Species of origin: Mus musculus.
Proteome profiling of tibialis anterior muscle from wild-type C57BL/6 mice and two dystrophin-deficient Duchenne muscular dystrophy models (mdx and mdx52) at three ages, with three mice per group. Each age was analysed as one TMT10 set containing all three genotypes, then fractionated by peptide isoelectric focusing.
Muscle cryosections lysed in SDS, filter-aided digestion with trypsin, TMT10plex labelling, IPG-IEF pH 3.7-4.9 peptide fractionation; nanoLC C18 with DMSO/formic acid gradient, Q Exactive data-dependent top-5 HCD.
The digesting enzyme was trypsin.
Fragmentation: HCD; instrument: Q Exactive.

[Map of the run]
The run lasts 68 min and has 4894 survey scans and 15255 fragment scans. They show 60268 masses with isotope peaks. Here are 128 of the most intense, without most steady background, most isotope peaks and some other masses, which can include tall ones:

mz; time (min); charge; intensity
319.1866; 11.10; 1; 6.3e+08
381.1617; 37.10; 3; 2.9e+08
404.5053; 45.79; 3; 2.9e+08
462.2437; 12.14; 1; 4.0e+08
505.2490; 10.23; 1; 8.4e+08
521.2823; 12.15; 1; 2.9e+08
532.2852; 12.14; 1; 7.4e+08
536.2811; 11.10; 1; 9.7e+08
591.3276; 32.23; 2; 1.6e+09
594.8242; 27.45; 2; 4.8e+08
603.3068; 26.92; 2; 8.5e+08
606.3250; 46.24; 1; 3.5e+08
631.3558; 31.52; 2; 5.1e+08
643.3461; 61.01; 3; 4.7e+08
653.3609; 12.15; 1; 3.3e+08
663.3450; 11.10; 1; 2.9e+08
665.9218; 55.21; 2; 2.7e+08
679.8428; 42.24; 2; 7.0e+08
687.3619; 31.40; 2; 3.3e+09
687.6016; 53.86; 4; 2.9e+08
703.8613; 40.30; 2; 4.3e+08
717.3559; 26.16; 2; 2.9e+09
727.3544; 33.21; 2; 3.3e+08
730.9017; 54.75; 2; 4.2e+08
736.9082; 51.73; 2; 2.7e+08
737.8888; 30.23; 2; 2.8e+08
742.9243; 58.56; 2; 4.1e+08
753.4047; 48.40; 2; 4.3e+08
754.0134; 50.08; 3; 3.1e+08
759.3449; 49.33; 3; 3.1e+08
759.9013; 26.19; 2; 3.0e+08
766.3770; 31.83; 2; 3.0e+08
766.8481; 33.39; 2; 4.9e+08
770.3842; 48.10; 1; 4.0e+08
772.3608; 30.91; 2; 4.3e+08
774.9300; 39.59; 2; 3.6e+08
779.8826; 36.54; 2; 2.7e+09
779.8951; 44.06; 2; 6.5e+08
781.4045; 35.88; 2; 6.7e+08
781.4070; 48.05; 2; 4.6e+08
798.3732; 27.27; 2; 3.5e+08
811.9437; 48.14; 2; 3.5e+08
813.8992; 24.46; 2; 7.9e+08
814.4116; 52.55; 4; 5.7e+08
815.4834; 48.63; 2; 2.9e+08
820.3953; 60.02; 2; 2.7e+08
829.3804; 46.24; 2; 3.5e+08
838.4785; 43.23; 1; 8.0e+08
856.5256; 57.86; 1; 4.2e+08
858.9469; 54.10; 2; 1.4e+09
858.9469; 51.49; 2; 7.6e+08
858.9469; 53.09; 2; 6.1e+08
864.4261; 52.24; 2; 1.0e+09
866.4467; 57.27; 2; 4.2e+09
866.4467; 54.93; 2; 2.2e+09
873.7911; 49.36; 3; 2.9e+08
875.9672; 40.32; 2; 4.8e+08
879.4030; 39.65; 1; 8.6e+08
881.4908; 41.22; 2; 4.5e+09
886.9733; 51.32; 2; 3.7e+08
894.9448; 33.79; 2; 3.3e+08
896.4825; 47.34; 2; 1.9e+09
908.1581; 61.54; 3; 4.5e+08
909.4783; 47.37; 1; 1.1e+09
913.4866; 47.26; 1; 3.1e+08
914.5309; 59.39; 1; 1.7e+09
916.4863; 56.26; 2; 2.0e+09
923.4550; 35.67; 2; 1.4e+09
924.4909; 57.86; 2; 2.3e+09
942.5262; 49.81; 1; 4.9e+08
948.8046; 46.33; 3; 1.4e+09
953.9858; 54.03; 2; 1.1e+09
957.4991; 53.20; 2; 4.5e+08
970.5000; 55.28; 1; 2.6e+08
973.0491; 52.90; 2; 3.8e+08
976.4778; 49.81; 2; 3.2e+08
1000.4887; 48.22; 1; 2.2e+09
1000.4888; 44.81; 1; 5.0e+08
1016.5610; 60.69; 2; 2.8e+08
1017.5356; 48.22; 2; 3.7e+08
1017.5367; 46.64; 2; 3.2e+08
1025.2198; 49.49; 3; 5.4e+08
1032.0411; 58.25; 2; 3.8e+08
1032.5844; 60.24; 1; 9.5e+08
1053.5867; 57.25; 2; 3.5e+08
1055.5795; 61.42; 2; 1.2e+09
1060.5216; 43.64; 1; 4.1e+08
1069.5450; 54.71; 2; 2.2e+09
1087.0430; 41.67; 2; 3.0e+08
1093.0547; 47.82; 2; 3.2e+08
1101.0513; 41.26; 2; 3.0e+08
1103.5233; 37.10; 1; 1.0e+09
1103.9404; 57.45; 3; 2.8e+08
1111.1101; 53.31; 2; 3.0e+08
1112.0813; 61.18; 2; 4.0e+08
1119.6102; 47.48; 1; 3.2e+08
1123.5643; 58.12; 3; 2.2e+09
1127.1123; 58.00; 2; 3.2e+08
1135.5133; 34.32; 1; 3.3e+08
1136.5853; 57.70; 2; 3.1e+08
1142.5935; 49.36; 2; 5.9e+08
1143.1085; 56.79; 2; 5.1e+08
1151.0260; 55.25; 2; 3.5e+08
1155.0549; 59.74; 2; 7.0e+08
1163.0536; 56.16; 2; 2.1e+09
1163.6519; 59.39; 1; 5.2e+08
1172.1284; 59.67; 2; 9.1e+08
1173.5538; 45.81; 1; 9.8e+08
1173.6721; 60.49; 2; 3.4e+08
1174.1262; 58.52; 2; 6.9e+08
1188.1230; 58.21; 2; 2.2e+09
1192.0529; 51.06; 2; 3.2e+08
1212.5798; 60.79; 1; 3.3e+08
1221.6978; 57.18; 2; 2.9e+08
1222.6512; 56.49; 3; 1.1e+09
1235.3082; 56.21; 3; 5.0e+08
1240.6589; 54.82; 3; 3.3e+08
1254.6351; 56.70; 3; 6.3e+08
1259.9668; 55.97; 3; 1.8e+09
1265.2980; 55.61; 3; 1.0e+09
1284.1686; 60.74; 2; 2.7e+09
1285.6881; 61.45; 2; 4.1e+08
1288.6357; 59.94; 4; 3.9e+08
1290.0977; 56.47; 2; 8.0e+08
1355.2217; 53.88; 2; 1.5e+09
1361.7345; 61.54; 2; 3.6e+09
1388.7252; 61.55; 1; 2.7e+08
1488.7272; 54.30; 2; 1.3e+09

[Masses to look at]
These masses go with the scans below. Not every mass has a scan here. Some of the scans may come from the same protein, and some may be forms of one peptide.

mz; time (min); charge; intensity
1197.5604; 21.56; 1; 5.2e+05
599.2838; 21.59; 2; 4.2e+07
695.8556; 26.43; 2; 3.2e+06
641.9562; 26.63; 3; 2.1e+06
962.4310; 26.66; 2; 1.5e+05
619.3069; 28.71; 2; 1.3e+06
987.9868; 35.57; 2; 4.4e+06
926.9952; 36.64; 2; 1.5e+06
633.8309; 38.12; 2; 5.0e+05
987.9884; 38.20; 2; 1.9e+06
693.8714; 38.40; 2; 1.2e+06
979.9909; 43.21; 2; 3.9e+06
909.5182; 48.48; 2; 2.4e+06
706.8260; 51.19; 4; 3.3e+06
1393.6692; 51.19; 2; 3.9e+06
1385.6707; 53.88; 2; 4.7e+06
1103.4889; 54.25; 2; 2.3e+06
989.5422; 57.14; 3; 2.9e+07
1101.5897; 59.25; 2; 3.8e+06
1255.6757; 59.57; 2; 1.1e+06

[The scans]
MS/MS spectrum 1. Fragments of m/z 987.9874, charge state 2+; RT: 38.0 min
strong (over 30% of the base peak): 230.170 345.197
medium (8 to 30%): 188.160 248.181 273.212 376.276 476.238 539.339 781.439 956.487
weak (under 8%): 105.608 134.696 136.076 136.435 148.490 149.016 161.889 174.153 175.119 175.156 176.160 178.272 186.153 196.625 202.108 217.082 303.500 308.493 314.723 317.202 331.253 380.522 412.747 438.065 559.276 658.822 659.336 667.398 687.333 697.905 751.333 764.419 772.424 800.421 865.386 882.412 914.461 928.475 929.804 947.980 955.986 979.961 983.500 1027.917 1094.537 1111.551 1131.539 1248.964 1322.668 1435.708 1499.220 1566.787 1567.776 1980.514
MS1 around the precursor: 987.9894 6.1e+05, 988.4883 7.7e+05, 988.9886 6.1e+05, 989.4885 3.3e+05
Assignments: 376.276 -> y1 +K[TMT6plex], 539.339 -> y2 +Y, 667.398 -> y3 +Q, 781.439 -> y4 +N, 983.500 -> y6 +SD, 1111.551 -> y7 +Q, 345.197 -> b1 +[TMT6plex]-N[Deamidated], 476.238 -> b2 +M, 751.333 -> b4 +M[Oxidation]Q, 764.419 -> y4-NH3, 1094.537 -> y7-NH3, 1566.787 -> y11-CH4SO, 559.276 -> b3-CH4SO, 687.333 -> b4-CH4SO, 800.421 -> b5-CH4SO, 928.475 -> b6-CH4SO, 317.202 -> a1, 955.986 -> p-CH4SO^2, 136.076 -> Imm-Y, 230.170 -> cleaved tag
Rank 1: [TMT6plex]-N[Deamidated]MM[Oxidation]QIQSDNQYK[TMT6plex]
How sure: almost certain
Alternatives: nothing close

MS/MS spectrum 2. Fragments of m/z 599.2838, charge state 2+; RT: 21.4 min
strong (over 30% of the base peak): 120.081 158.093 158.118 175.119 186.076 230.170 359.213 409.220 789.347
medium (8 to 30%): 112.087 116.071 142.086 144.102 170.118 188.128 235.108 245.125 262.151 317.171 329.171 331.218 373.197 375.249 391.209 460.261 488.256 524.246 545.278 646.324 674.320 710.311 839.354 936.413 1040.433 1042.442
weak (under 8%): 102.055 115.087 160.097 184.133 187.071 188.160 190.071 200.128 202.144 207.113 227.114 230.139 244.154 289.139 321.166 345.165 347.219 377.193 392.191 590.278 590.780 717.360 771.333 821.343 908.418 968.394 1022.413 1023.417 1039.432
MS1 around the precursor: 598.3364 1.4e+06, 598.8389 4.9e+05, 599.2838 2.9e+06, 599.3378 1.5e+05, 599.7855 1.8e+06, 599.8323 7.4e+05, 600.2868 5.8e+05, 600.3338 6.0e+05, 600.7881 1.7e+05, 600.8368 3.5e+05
Assignments: 175.119 -> y1 +R, 262.151 -> y2 +S, 409.220 -> y3 +F, 524.246 -> y4 +D, 710.311 -> y6 +GE, 839.354 -> y7 +E, 359.213 -> b1 +[TMT6plex]-E, 488.256 -> b2 +E, 545.278 -> b3 +G, 674.320 -> b4 +E, 789.347 -> b5 +D, 936.413 -> b6 +F, 158.093 -> y1-NH3, 245.125 -> y2-NH3, 391.209 -> y3-H2O, 392.191 -> y3-NH3, 821.343 -> y7-H2O, 771.333 -> b5-H2O, 331.218 -> a1, 460.261 -> a2, 646.324 -> a4, 908.418 -> a6, 590.278 -> p-H2O^2, 187.071 -> internal EG, 207.113 -> internal FS-CO, 235.108 -> internal FS, 102.055 -> Imm-E, 112.087 -> Imm-R-NH3, 120.081 -> Imm-F, 230.170 -> cleaved tag, 590.780 -> p-H2O^2 iso1
Rank 1: [TMT6plex]-EEGEDFSR
How sure: almost certain
Alternatives: nothing close

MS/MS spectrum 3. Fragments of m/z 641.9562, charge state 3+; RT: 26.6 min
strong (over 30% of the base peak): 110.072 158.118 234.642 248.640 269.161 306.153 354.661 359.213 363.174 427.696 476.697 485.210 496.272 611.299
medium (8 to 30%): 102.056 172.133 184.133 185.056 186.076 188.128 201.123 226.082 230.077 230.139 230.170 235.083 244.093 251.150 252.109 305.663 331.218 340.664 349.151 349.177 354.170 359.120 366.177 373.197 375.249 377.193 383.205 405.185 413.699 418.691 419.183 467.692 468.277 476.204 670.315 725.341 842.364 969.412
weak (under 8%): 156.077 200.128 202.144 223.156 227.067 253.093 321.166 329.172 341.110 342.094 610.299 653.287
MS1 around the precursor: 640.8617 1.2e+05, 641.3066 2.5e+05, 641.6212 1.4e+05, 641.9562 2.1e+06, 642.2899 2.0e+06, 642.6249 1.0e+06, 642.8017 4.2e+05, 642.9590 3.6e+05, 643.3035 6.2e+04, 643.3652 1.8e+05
Assignments: 269.161 -> y2 +HL, 383.205 -> y3 +N, 670.315 -> y6 +SAE, 842.364 -> y8 +GD, 359.213 -> b1 +[TMT6plex]-E, 496.272 -> b2 +H, 248.640 -> b2^2, 611.299 -> b3 +D, 306.153 -> b3^2, 725.341 -> b4 +N, 363.174 -> b4^2, 427.696 -> b5^2 +E, 969.412 -> b6 +D, 485.210 -> b6^2, 251.150 -> y2-H2O, 366.177 -> y3-NH3, 653.287 -> y6-NH3, 354.170 -> b4-H2O^2, 354.661 -> b4-NH3^2, 418.691 -> b5-H2O^2, 419.183 -> b5-NH3^2, 476.204 -> b6-H2O^2, 476.697 -> b6-NH3^2, 331.218 -> a1, 468.277 -> a2, 226.082 -> internal NE-H2O, 230.077 -> internal DN, 244.093 -> internal NE, 252.109 -> internal NH, 253.093 -> internal HD, 341.110 -> internal DNE-H2O, 359.120 -> internal DNE, 102.056 -> Imm-E, 110.072 -> Imm-H, 230.170 -> cleaved tag
Rank 1: [TMT6plex]-EHDNEDLGDSAENHL
How sure: almost certain
Alternatives: nothing close

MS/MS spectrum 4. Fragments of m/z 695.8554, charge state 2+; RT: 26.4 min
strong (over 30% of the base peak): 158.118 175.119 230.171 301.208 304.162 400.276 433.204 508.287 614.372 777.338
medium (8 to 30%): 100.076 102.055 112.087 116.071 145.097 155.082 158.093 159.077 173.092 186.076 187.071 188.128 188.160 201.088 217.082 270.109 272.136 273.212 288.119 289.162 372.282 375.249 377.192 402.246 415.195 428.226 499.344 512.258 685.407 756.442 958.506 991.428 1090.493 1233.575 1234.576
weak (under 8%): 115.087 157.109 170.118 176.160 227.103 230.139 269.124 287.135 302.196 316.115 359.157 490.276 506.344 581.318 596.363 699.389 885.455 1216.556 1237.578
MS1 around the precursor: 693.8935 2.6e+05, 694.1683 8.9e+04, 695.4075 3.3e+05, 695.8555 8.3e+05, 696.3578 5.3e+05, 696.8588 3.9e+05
Assignments: 175.119 -> y1 +R, 304.162 -> y2 +E, 433.204 -> y3 +E, 777.338 -> y7, 991.428 -> y9 +VD, 1090.493 -> y10 +V, 301.208 -> b1 +[TMT6plex]-A, 400.276 -> b2 +V, 499.344 -> b3 +V, 614.372 -> b4 +D, 685.407 -> b5 +A, 756.442 -> b6 +A, 958.506 -> b8 +SD, 157.109 -> y1-H2O, 158.093 -> y1-NH3, 287.135 -> y2-NH3, 415.195 -> y3-H2O, 596.363 -> b4-H2O, 273.212 -> a1, 372.282 -> a2, 159.077 -> internal AS, 187.071 -> internal DA, 102.055 -> Imm-E, 112.087 -> Imm-R-NH3, 230.171 -> cleaved tag
Rank 1: [TMT6plex]-AVVDAASDEER
How sure: almost certain
Alternatives: nothing close

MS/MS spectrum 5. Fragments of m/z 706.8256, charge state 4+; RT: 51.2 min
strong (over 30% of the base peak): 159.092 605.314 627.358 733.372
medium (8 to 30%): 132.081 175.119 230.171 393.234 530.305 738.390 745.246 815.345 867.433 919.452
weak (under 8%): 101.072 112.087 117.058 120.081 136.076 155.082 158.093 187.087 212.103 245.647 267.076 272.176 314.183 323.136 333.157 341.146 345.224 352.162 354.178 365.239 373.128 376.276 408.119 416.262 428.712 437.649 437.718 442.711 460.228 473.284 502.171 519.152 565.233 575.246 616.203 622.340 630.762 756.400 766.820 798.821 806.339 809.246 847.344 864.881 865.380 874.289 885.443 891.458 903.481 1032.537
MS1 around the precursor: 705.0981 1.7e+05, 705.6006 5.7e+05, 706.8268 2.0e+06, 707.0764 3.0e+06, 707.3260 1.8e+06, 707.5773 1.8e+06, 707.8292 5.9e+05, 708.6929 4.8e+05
Assignments: 175.119 -> y1 +R, 345.224 -> y3 +AV, 416.262 -> y4 +A, 473.284 -> y5 +G, 530.305 -> y6 +G, 627.358 -> y7 +P, 314.183 -> y7^2, 756.400 -> y8 +E, 885.443 -> y9 +E, 575.246 -> y11^2 +PE[Cation:Ca], 798.821 -> y16^2, 847.344 -> y17^2 +P, 393.234 -> b1 +[TMT6plex]-Y, 605.314 -> b3 +PD, 733.372 -> b4 +Q, 919.452 -> b5 +W, 1032.537 -> b6 +I, 158.093 -> y1-NH3, 738.390 -> y8-H2O, 867.433 -> y9-H2O, 630.762 -> y12-H2O^2, 766.820 -> y16-CH4SO^2, 815.345 -> y17-CH4SO^2, 365.239 -> a1, 891.458 -> a5, 155.082 -> internal PG, 212.103 -> internal PGG, 341.146 -> internal PDQ, 354.178 -> internal PGGAA, 101.072 -> Imm-Q, 112.087 -> Imm-R-NH3, 136.076 -> Imm-Y, 159.092 -> Imm-W, 230.171 -> cleaved tag
Rank 1: [TMT6plex]-YPDQWIVPGGGM[Oxidation]EPEEEPGGAAVR + a calcium ion in place of two protons (+37.947 Da) (site open)
How sure: more likely than not
Alternatives: [TMT6plex]-YPDQWIVP[Oxidation]GGGMEPEEEPGGAAVR, carrying a calcium ion in place of two protons (+37.947 Da) at an undetermined site (less likely)

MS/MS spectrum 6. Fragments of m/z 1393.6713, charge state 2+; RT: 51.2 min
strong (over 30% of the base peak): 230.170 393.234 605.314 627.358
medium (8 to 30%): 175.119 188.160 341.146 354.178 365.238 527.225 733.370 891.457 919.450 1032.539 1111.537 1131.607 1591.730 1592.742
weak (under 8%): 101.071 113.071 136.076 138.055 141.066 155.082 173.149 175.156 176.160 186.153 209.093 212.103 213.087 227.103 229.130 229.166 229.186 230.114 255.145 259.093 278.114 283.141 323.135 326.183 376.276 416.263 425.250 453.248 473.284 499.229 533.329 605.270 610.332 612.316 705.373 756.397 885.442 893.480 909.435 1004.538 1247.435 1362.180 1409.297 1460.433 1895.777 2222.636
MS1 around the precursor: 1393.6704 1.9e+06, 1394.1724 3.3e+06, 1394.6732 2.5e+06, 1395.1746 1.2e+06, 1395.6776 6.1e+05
Assignments: 175.119 -> y1 +R, 416.263 -> y4 +AAV, 473.284 -> y5 +G, 627.358 -> y7 +PG, 756.397 -> y8 +E, 885.442 -> y9 +E, 1111.537 -> y11 +PE, 393.234 -> b1 +[TMT6plex]-Y, 605.314 -> b3 +PD, 733.370 -> b4 +Q, 919.450 -> b5 +W, 1032.539 -> b6 +I, 1131.607 -> b7 +V, 610.332 -> y7-NH3, 1591.730 -> y17-CH4SO, 365.238 -> a1, 705.373 -> a4, 891.457 -> a5, 1004.538 -> a6, 155.082 -> internal PG, 209.093 -> internal EP-H2O, 212.103 -> internal PGG, 213.087 -> internal PD, 227.103 -> internal EP, 259.093 -> internal EE, 283.141 -> internal PGGA, 341.146 -> internal PDQ, 354.178 -> internal PGGAA, 453.248 -> internal PGGAAV, 527.225 -> internal PDQW, 101.071 -> Imm-Q, 136.076 -> Imm-Y, 230.170 -> cleaved tag, 1592.742 -> y17-CH4SO iso1
Rank 1: [TMT6plex]-YPDQWIVPGGGM[Oxidation]EPEEEPGGAAVR
How sure: almost certain
Alternatives: nothing close

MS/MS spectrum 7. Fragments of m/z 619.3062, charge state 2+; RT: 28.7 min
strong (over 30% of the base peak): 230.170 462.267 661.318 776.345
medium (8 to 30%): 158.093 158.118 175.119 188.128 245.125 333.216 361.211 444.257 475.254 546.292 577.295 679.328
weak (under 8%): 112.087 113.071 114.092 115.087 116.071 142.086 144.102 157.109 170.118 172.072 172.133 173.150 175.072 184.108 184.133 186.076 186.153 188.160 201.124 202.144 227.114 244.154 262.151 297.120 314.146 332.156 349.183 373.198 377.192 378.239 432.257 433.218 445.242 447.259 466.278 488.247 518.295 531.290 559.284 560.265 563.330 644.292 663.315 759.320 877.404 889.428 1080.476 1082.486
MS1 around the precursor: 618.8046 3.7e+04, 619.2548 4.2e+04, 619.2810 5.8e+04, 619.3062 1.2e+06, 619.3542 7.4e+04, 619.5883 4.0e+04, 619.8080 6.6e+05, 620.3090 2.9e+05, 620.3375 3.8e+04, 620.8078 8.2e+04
Assignments: 175.119 -> y1 +R, 262.151 -> y2 +S, 349.183 -> y3 +S, 462.267 -> y4 +L, 577.295 -> y5 +N[Deamidated], 877.404 -> y8 +NAD, 361.211 -> b1 +[TMT6plex]-M, 475.254 -> b2 +N, 546.292 -> b3 +A, 661.318 -> b4 +D, 776.345 -> b5 +N[Deamidated], 889.428 -> b6 +L, 157.109 -> y1-H2O, 158.093 -> y1-NH3, 245.125 -> y2-NH3, 332.156 -> y3-NH3, 444.257 -> y4-H2O, 445.242 -> y4-NH3, 559.284 -> y5-H2O, 560.265 -> y5-NH3, 644.292 -> b4-NH3, 759.320 -> b5-NH3, 333.216 -> a1, 447.259 -> a2, 518.295 -> a3, 175.072 -> internal SS, 201.124 -> internal LS, 112.087 -> Imm-R-NH3, 230.170 -> cleaved tag
Rank 1: [TMT6plex]-MNADN[Deamidated]LSSR
How sure: almost certain
Alternatives: nothing close

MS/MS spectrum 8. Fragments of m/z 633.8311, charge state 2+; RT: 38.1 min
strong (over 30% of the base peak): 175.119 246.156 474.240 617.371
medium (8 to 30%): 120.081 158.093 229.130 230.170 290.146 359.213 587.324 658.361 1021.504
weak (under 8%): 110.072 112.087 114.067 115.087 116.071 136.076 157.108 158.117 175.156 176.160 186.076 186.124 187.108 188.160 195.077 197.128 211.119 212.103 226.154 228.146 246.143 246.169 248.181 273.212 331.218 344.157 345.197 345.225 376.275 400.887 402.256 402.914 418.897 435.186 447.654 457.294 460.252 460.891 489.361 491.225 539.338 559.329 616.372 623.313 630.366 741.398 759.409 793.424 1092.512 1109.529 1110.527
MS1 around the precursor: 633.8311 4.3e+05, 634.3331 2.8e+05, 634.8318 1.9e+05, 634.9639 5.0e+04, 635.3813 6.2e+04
Assignments: 175.119 -> y1 +R, 246.156 -> y2 +A, 793.424 -> y7, 359.213 -> b1 +[TMT6plex]-E, 474.240 -> b2 +D, 587.324 -> b3 +I, 658.361 -> b4 +A, 759.409 -> b5 +T, 1021.504 -> b7 +FD, 157.108 -> y1-H2O, 158.093 -> y1-NH3, 228.146 -> y2-H2O, 229.130 -> y2-NH3, 344.157 -> y3-NH3, 491.225 -> y4-NH3, 741.398 -> b5-H2O, 331.218 -> a1, 559.329 -> a3, 630.366 -> a4, 435.186 -> internal ATFD, 112.087 -> Imm-R-NH3, 120.081 -> Imm-F, 230.170 -> cleaved tag
Rank 1: [TMT6plex]-EDIATFDAR
How sure: almost certain
Alternatives: nothing close

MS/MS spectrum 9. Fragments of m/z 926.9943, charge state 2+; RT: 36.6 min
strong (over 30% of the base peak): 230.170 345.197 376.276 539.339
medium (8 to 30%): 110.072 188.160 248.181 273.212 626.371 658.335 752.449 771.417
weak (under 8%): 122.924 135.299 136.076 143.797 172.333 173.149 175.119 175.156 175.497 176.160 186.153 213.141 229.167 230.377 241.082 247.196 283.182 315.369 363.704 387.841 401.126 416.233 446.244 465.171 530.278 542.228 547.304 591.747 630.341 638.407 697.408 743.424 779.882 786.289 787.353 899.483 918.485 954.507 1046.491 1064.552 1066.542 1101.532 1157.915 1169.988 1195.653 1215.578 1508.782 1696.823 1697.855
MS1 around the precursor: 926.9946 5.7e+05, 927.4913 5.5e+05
Assignments: 376.276 -> y1 +K[TMT6plex], 539.339 -> y2 +Y, 638.407 -> y3 +V, 752.449 -> y4 +N, 954.507 -> y6 +SD, 1195.653 -> y8 +IQ, 1508.782 -> y11 +ANQ, 345.197 -> b1 +[TMT6plex]-N[Deamidated], 416.233 -> b2 +A, 530.278 -> b3 +N, 658.335 -> b4 +Q, 771.417 -> b5 +I, 899.483 -> b6 +Q, 1101.532 -> b8 +SD, 1215.578 -> b9 +N, 1064.552 -> y7-H2O, 630.341 -> a4, 743.424 -> a5, 918.485 -> p-NH3^2, 136.076 -> Imm-Y, 230.170 -> cleaved tag
Rank 1: [TMT6plex]-N[Deamidated]ANQIQSDNVYK[TMT6plex]
How sure: almost certain
Alternatives: nothing close

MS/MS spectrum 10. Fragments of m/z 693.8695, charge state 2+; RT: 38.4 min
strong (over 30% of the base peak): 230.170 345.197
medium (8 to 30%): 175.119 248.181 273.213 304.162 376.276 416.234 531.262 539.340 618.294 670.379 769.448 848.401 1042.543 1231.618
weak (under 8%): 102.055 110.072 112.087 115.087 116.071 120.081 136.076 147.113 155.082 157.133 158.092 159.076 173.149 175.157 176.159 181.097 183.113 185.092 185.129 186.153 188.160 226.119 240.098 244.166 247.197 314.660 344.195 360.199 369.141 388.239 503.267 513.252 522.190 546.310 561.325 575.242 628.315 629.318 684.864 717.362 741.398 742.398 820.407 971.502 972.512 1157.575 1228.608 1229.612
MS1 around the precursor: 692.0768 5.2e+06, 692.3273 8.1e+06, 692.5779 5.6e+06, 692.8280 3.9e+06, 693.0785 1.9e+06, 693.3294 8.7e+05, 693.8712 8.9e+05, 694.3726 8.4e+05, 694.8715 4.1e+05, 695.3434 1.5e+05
Assignments: 376.276 -> y1 +K[TMT6plex], 539.340 -> y2 +Y, 670.379 -> y3 +M, 769.448 -> y4 +V, 971.502 -> y6 +SD, 1042.543 -> y7 +A, 345.197 -> b1 +[TMT6plex]-N[Deamidated], 416.234 -> b2 +A, 503.267 -> b3 +S, 618.294 -> b4 +D, 717.362 -> b5 +V, 848.401 -> b6 +M, 388.239 -> a2, 820.407 -> a6, 684.864 -> p-H2O^2, 159.076 -> internal AS, 136.076 -> Imm-Y, 230.170 -> cleaved tag, 972.512 -> y6 iso1
Rank 1: [TMT6plex]-N[Deamidated]ASDVMYK[TMT6plex]
How sure: almost certain
Alternatives: nothing close

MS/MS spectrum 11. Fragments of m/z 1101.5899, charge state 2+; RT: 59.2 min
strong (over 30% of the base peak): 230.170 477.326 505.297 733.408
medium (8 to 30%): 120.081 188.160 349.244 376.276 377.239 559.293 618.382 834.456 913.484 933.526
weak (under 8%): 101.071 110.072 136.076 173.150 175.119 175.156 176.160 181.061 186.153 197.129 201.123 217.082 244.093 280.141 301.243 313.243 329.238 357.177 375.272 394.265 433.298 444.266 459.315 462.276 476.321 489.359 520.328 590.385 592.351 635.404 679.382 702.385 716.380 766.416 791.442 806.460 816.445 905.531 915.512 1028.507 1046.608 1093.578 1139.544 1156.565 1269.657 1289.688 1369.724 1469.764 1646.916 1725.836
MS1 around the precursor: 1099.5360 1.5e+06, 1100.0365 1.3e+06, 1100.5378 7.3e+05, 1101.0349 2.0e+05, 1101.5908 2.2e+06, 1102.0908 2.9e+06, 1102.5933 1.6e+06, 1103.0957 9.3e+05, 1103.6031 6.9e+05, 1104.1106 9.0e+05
Assignments: 376.276 -> y1 +K[TMT6plex], 477.326 -> y2 +T, 592.351 -> y3 +D, 679.382 -> y4 +S, 766.416 -> y5 +S, 913.484 -> y6 +F, 1028.507 -> y7 +N[Deamidated], 1156.565 -> y8 +Q, 1269.657 -> y9 +L, 1469.764 -> y11 +TV, 377.239 -> b1 +[TMT6plex]-F, 505.297 -> b2 +Q, 618.382 -> b3 +L, 733.408 -> b4 +D, 834.456 -> b5 +T, 933.526 -> b6 +V, 1046.608 -> b7 +L, 1289.688 -> b9 +QN[Deamidated], 459.315 -> y2-H2O, 1139.544 -> y8-NH3, 716.380 -> b4-NH3, 816.445 -> b5-H2O, 915.512 -> b6-H2O, 349.244 -> a1, 590.385 -> a3, 806.460 -> a5, 905.531 -> a6, 201.123 -> internal TV, 217.082 -> internal DT, 244.093 -> internal QN[Deamidated], 357.177 -> internal QLD, 101.071 -> Imm-Q, 120.081 -> Imm-F, 230.170 -> cleaved tag
Rank 1: [TMT6plex]-FQLDTVLQN[Deamidated]FSSDTK[TMT6plex]
How sure: almost certain
Alternatives: nothing close

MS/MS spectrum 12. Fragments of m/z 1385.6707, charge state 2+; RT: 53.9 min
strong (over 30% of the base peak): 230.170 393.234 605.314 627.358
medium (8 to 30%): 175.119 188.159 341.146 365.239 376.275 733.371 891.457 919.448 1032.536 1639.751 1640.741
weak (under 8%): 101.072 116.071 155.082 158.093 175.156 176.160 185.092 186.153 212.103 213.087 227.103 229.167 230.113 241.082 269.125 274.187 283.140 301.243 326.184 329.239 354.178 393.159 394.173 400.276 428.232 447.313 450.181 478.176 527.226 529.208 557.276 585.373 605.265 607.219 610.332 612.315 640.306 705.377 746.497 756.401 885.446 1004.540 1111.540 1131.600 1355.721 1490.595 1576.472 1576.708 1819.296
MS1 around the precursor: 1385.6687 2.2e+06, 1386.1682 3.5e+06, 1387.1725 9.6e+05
Compared with scan 6, this peptide measures about 16.00 Da lighter. Recurring here: scan 6's b5, b6, b7, y1, y7, y8, y9 and y11.
Assignments: 175.119 -> y1 +R, 274.187 -> y2 +V, 627.358 -> y7, 756.401 -> y8 +E, 885.446 -> y9 +E, 1111.540 -> y11 +PE, 1639.751 -> y17, 393.234 -> b1 +[TMT6plex]-Y, 605.314 -> b3 +PD, 733.371 -> b4 +Q, 919.448 -> b5 +W, 1032.536 -> b6 +I, 1131.600 -> b7 +V, 158.093 -> y1-NH3, 610.332 -> y7-NH3, 365.239 -> a1, 705.377 -> a4, 891.457 -> a5, 1004.540 -> a6, 155.082 -> internal PG, 185.092 -> internal PD-CO, 212.103 -> internal PGG, 213.087 -> internal PD, 227.103 -> internal EP, 269.125 -> internal PGGG, 283.140 -> internal PGGA, 341.146 -> internal PDQ, 354.178 -> internal PGGAA, 428.232 -> internal QWI, 527.226 -> internal PDQW, 529.208 -> internal PGGGME, 640.306 -> internal PDQWI, 101.072 -> Imm-Q, 230.170 -> cleaved tag, 1640.741 -> y17 iso1
Rank 1: [TMT6plex]-YPDQWIVPGGGMEPEEEPGGAAVR
How sure: almost certain
Alternatives: nothing close

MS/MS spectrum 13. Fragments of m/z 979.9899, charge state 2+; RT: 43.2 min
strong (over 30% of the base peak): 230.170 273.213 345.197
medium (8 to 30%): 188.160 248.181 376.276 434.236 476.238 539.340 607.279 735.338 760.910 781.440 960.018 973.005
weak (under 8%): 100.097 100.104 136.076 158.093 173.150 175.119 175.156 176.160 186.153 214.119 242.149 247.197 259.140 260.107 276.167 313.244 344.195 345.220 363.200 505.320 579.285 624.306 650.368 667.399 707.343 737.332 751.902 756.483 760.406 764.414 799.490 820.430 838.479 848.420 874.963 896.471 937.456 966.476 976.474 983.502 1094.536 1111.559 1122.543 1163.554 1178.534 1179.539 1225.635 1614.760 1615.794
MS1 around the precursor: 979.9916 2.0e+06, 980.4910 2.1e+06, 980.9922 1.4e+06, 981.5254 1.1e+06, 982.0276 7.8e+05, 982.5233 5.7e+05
Against scan 1, the neutral mass is about 15.99 Da lighter. The peaks in common include scan 1's b1, b2, y1, y2, y3, y4, y6 and y7. Shifted by that mass: scan 1's b4 to 735.338.
Assignments: 376.276 -> y1 +K[TMT6plex], 539.340 -> y2 +Y, 667.399 -> y3 +Q, 781.440 -> y4 +N, 896.471 -> y5 +D, 983.502 -> y6 +S, 1111.559 -> y7 +Q, 345.197 -> b1 +[TMT6plex]-N[Deamidated], 476.238 -> b2 +M, 607.279 -> b3 +M, 735.338 -> b4 +Q, 848.420 -> b5 +I, 976.474 -> b6 +Q, 1178.534 -> b8 +SD, 650.368 -> y3-NH3, 764.414 -> y4-NH3, 966.476 -> y6-NH3, 1094.536 -> y7-NH3, 579.285 -> a3, 707.343 -> a4, 820.430 -> a5, 242.149 -> internal QI, 260.107 -> internal MQ, 136.076 -> Imm-Y, 230.170 -> cleaved tag
Rank 1: [TMT6plex]-N[Deamidated]MMQIQSDNQYK[TMT6plex]
How sure: almost certain
Alternatives: nothing close

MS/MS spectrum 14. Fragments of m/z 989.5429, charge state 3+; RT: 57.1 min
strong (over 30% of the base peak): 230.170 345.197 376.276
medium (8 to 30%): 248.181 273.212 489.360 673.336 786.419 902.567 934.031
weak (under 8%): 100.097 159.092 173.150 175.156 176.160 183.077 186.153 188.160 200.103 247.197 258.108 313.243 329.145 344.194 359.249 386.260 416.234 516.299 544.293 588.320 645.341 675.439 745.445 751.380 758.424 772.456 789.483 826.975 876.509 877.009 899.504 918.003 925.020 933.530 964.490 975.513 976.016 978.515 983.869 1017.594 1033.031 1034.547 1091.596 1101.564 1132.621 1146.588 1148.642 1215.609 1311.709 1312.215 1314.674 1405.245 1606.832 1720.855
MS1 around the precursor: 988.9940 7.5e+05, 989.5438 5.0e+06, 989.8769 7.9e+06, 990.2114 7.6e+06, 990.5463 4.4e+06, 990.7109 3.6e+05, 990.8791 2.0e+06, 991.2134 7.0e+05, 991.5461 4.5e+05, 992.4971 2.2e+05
Assignments: 376.276 -> y1 +K[TMT6plex], 489.360 -> y2 +L, 675.439 -> y3 +W, 789.483 -> y4 +N, 902.567 -> y5 +L, 1017.594 -> y6 +D, 1132.621 -> y7 +D, 745.445 -> y8^2 +K[TMT6plex], 826.975 -> y9^2 +Y, 876.509 -> y10^2 +V, 933.530 -> y11^2 +N, 1311.709 -> y18^2, 345.197 -> b1 +[TMT6plex]-N[Deamidated], 416.234 -> b2 +A, 544.293 -> b3 +Q, 673.336 -> b4 +E, 786.419 -> b5 +I, 899.504 -> b6 +L, 1101.564 -> b8 +SD, 1215.609 -> b9 +N, 1314.674 -> b10 +V, 918.003 -> b12^2 +YK[TMT6plex], 975.513 -> b13^2 +D, 1033.031 -> b14^2 +D, 1146.588 -> b16^2 +LN, 359.249 -> y1-NH3, 772.456 -> y4-NH3, 925.020 -> y11-NH3^2, 516.299 -> a3, 645.341 -> a4, 758.424 -> a5, 983.869 -> p-NH3^3, 200.103 -> internal AQ, 258.108 -> internal QE, 329.145 -> internal AQE, 588.320 -> internal K[TMT6plex]DD, 751.380 -> internal YK[TMT6plex]DD, 159.092 -> Imm-W, 230.170 -> cleaved tag, 877.009 -> y10^2 iso1, 934.031 -> y11^2 iso1, 976.016 -> b13^2 iso1, 1312.215 -> y18^2 iso1
Rank 1: [TMT6plex]-N[Deamidated]AQEILSDNVYK[TMT6plex]DDLNWLK[TMT6plex]
How sure: almost certain
Alternatives: nothing close

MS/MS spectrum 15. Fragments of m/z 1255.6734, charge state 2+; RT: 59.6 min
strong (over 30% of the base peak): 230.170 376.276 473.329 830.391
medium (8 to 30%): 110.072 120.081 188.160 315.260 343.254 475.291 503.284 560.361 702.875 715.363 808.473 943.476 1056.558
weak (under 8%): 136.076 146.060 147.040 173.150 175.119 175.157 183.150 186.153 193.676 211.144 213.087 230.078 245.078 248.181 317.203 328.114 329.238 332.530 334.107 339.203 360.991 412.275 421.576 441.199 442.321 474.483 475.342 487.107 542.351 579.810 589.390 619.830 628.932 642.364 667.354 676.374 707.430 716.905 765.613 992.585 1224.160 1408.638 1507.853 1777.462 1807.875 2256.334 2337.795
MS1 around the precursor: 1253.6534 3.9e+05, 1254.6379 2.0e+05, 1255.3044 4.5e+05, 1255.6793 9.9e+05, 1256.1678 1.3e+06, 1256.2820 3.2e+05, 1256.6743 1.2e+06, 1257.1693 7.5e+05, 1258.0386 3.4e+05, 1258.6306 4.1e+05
Assignments: 376.276 -> y1 +K[TMT6plex], 473.329 -> y2 +P, 560.361 -> y3 +S, 707.430 -> y4 +F, 808.473 -> y5 +T, 343.254 -> b1 +[TMT6plex]-L, 503.284 -> b2 +C[Carbamidomethyl], 715.363 -> b4 +PD, 830.391 -> b5 +D, 943.476 -> b6 +L, 1056.558 -> b7 +I, 542.351 -> y3-H2O, 315.260 -> a1, 475.291 -> a2, 213.087 -> internal PD, 328.114 -> internal PDD, 334.107 -> internal M[Oxidation]DA, 441.199 -> internal PDDL, 120.081 -> Imm-F, 230.170 -> cleaved tag
Rank 1: [TMT6plex]-LC[Carbamidomethyl]PDDLITVM[Oxidation]DAITFSPK[TMT6plex]
How sure: almost certain
Alternatives: nothing close

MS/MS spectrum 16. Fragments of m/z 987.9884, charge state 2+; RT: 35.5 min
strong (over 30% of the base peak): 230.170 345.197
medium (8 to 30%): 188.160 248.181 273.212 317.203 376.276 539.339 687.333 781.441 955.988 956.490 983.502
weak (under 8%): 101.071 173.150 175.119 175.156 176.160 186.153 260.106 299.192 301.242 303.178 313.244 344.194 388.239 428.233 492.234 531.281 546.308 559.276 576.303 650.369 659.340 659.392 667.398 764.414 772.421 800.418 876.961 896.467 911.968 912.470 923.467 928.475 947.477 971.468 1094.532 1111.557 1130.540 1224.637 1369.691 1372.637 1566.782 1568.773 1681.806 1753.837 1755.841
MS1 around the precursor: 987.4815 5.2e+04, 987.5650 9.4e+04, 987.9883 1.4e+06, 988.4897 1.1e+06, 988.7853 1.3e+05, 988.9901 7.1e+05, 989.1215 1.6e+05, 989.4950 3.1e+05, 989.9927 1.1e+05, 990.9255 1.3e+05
Same precursor as scan 1, but 2 min earlier. A modification may sit on another residue here, which would move the fragments between the two sites. The peaks in common include scan 1's b1, y1, y2, y3, y4, y6 and y7.
Assignments: 376.276 -> y1 +K[TMT6plex], 539.339 -> y2 +Y, 667.398 -> y3 +Q, 781.441 -> y4 +N, 896.467 -> y5 +D, 983.502 -> y6 +S, 1111.557 -> y7 +Q, 1224.637 -> y8 +I, 345.197 -> b1 +[TMT6plex]-N[Deamidated], 492.234 -> b2 +M[Oxidation], 650.369 -> y3-NH3, 764.414 -> y4-NH3, 1094.532 -> y7-NH3, 1566.782 -> y11-CH4SO, 428.233 -> b2-CH4SO, 559.276 -> b3-CH4SO, 687.333 -> b4-CH4SO, 800.418 -> b5-CH4SO, 928.475 -> b6-CH4SO, 1130.540 -> b8-CH4SO, 1372.637 -> b10-CH4SO, 317.203 -> a1, 955.988 -> p-CH4SO^2, 260.106 -> internal MQ, 101.071 -> Imm-Q, 230.170 -> cleaved tag, 956.490 -> p-CH4SO^2 iso1
Rank 1: [TMT6plex]-N[Deamidated]M[Oxidation]MQIQSDNQYK[TMT6plex]
How sure: highly likely
Alternatives: [TMT6plex]-N[Deamidated]MM[Oxidation]QIQSDNQYK[TMT6plex] (less likely)

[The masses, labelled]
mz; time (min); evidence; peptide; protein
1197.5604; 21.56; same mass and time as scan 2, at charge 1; [TMT6plex]-EEGEDFSR; Hrc
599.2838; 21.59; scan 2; [TMT6plex]-EEGEDFSR; Hrc
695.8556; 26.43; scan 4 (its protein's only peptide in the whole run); [TMT6plex]-AVVDAASDEER; Hpf1 (rests on one peptide)
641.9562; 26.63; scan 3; [TMT6plex]-EHDNEDLGDSAENHL; Hrc
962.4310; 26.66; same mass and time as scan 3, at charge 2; [TMT6plex]-EHDNEDLGDSAENHL; Hrc
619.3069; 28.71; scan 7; [TMT6plex]-MNADN[Deamidated]LSSR; Neb
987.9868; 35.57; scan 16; [TMT6plex]-N[Deamidated]M[Oxidation]MQIQSDNQYK[TMT6plex] (site uncertain); Neb
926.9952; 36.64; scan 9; [TMT6plex]-N[Deamidated]ANQIQSDNVYK[TMT6plex]; Neb
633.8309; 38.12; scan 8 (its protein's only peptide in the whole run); [TMT6plex]-EDIATFDAR; Dync2h1 (rests on one peptide)
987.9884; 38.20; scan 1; [TMT6plex]-N[Deamidated]MM[Oxidation]QIQSDNQYK[TMT6plex]; Neb
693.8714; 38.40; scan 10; [TMT6plex]-N[Deamidated]ASDVMYK[TMT6plex]; Neb
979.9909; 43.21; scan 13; [TMT6plex]-N[Deamidated]MMQIQSDNQYK[TMT6plex]; Neb
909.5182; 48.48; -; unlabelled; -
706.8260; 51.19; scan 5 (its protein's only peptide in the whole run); [TMT6plex]-YPDQWIVPGGGM[Oxidation]EPEEEPGGAAVR with a calcium ion in place of two protons (+37.947 Da) (unlocalised) (site uncertain); Nudt4 (rests on one peptide)
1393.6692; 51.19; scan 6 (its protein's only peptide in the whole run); [TMT6plex]-YPDQWIVPGGGM[Oxidation]EPEEEPGGAAVR; Nudt4 (rests on one peptide)
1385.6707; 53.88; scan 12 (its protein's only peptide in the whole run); [TMT6plex]-YPDQWIVPGGGMEPEEEPGGAAVR; Nudt4 (rests on one peptide)
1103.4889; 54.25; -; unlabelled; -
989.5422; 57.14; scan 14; [TMT6plex]-N[Deamidated]AQEILSDNVYK[TMT6plex]DDLNWLK[TMT6plex]; Neb
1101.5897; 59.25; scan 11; [TMT6plex]-FQLDTVLQN[Deamidated]FSSDTK[TMT6plex]; Neb
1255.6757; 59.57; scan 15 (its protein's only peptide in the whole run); [TMT6plex]-LC[Carbamidomethyl]PDDLITVM[Oxidation]DAITFSPK[TMT6plex]; Nbas (rests on one peptide)

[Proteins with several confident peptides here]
- Scans 1, 7, 9, 10, 11, 13, 14 and 16: 6 peptides of Nebulin (Neb, A0A571BF58). These scans cover residues 297-305, 402-416, 586-593, 1421-1432, 1909-1920 and 5313-5331 of its 7523 residues.
- Scans 2 and 3: 2 peptides of Histidine rich calcium binding protein (Hrc, G5E8J6). These scans cover residues 75-82 and 120-134 of its 738 residues.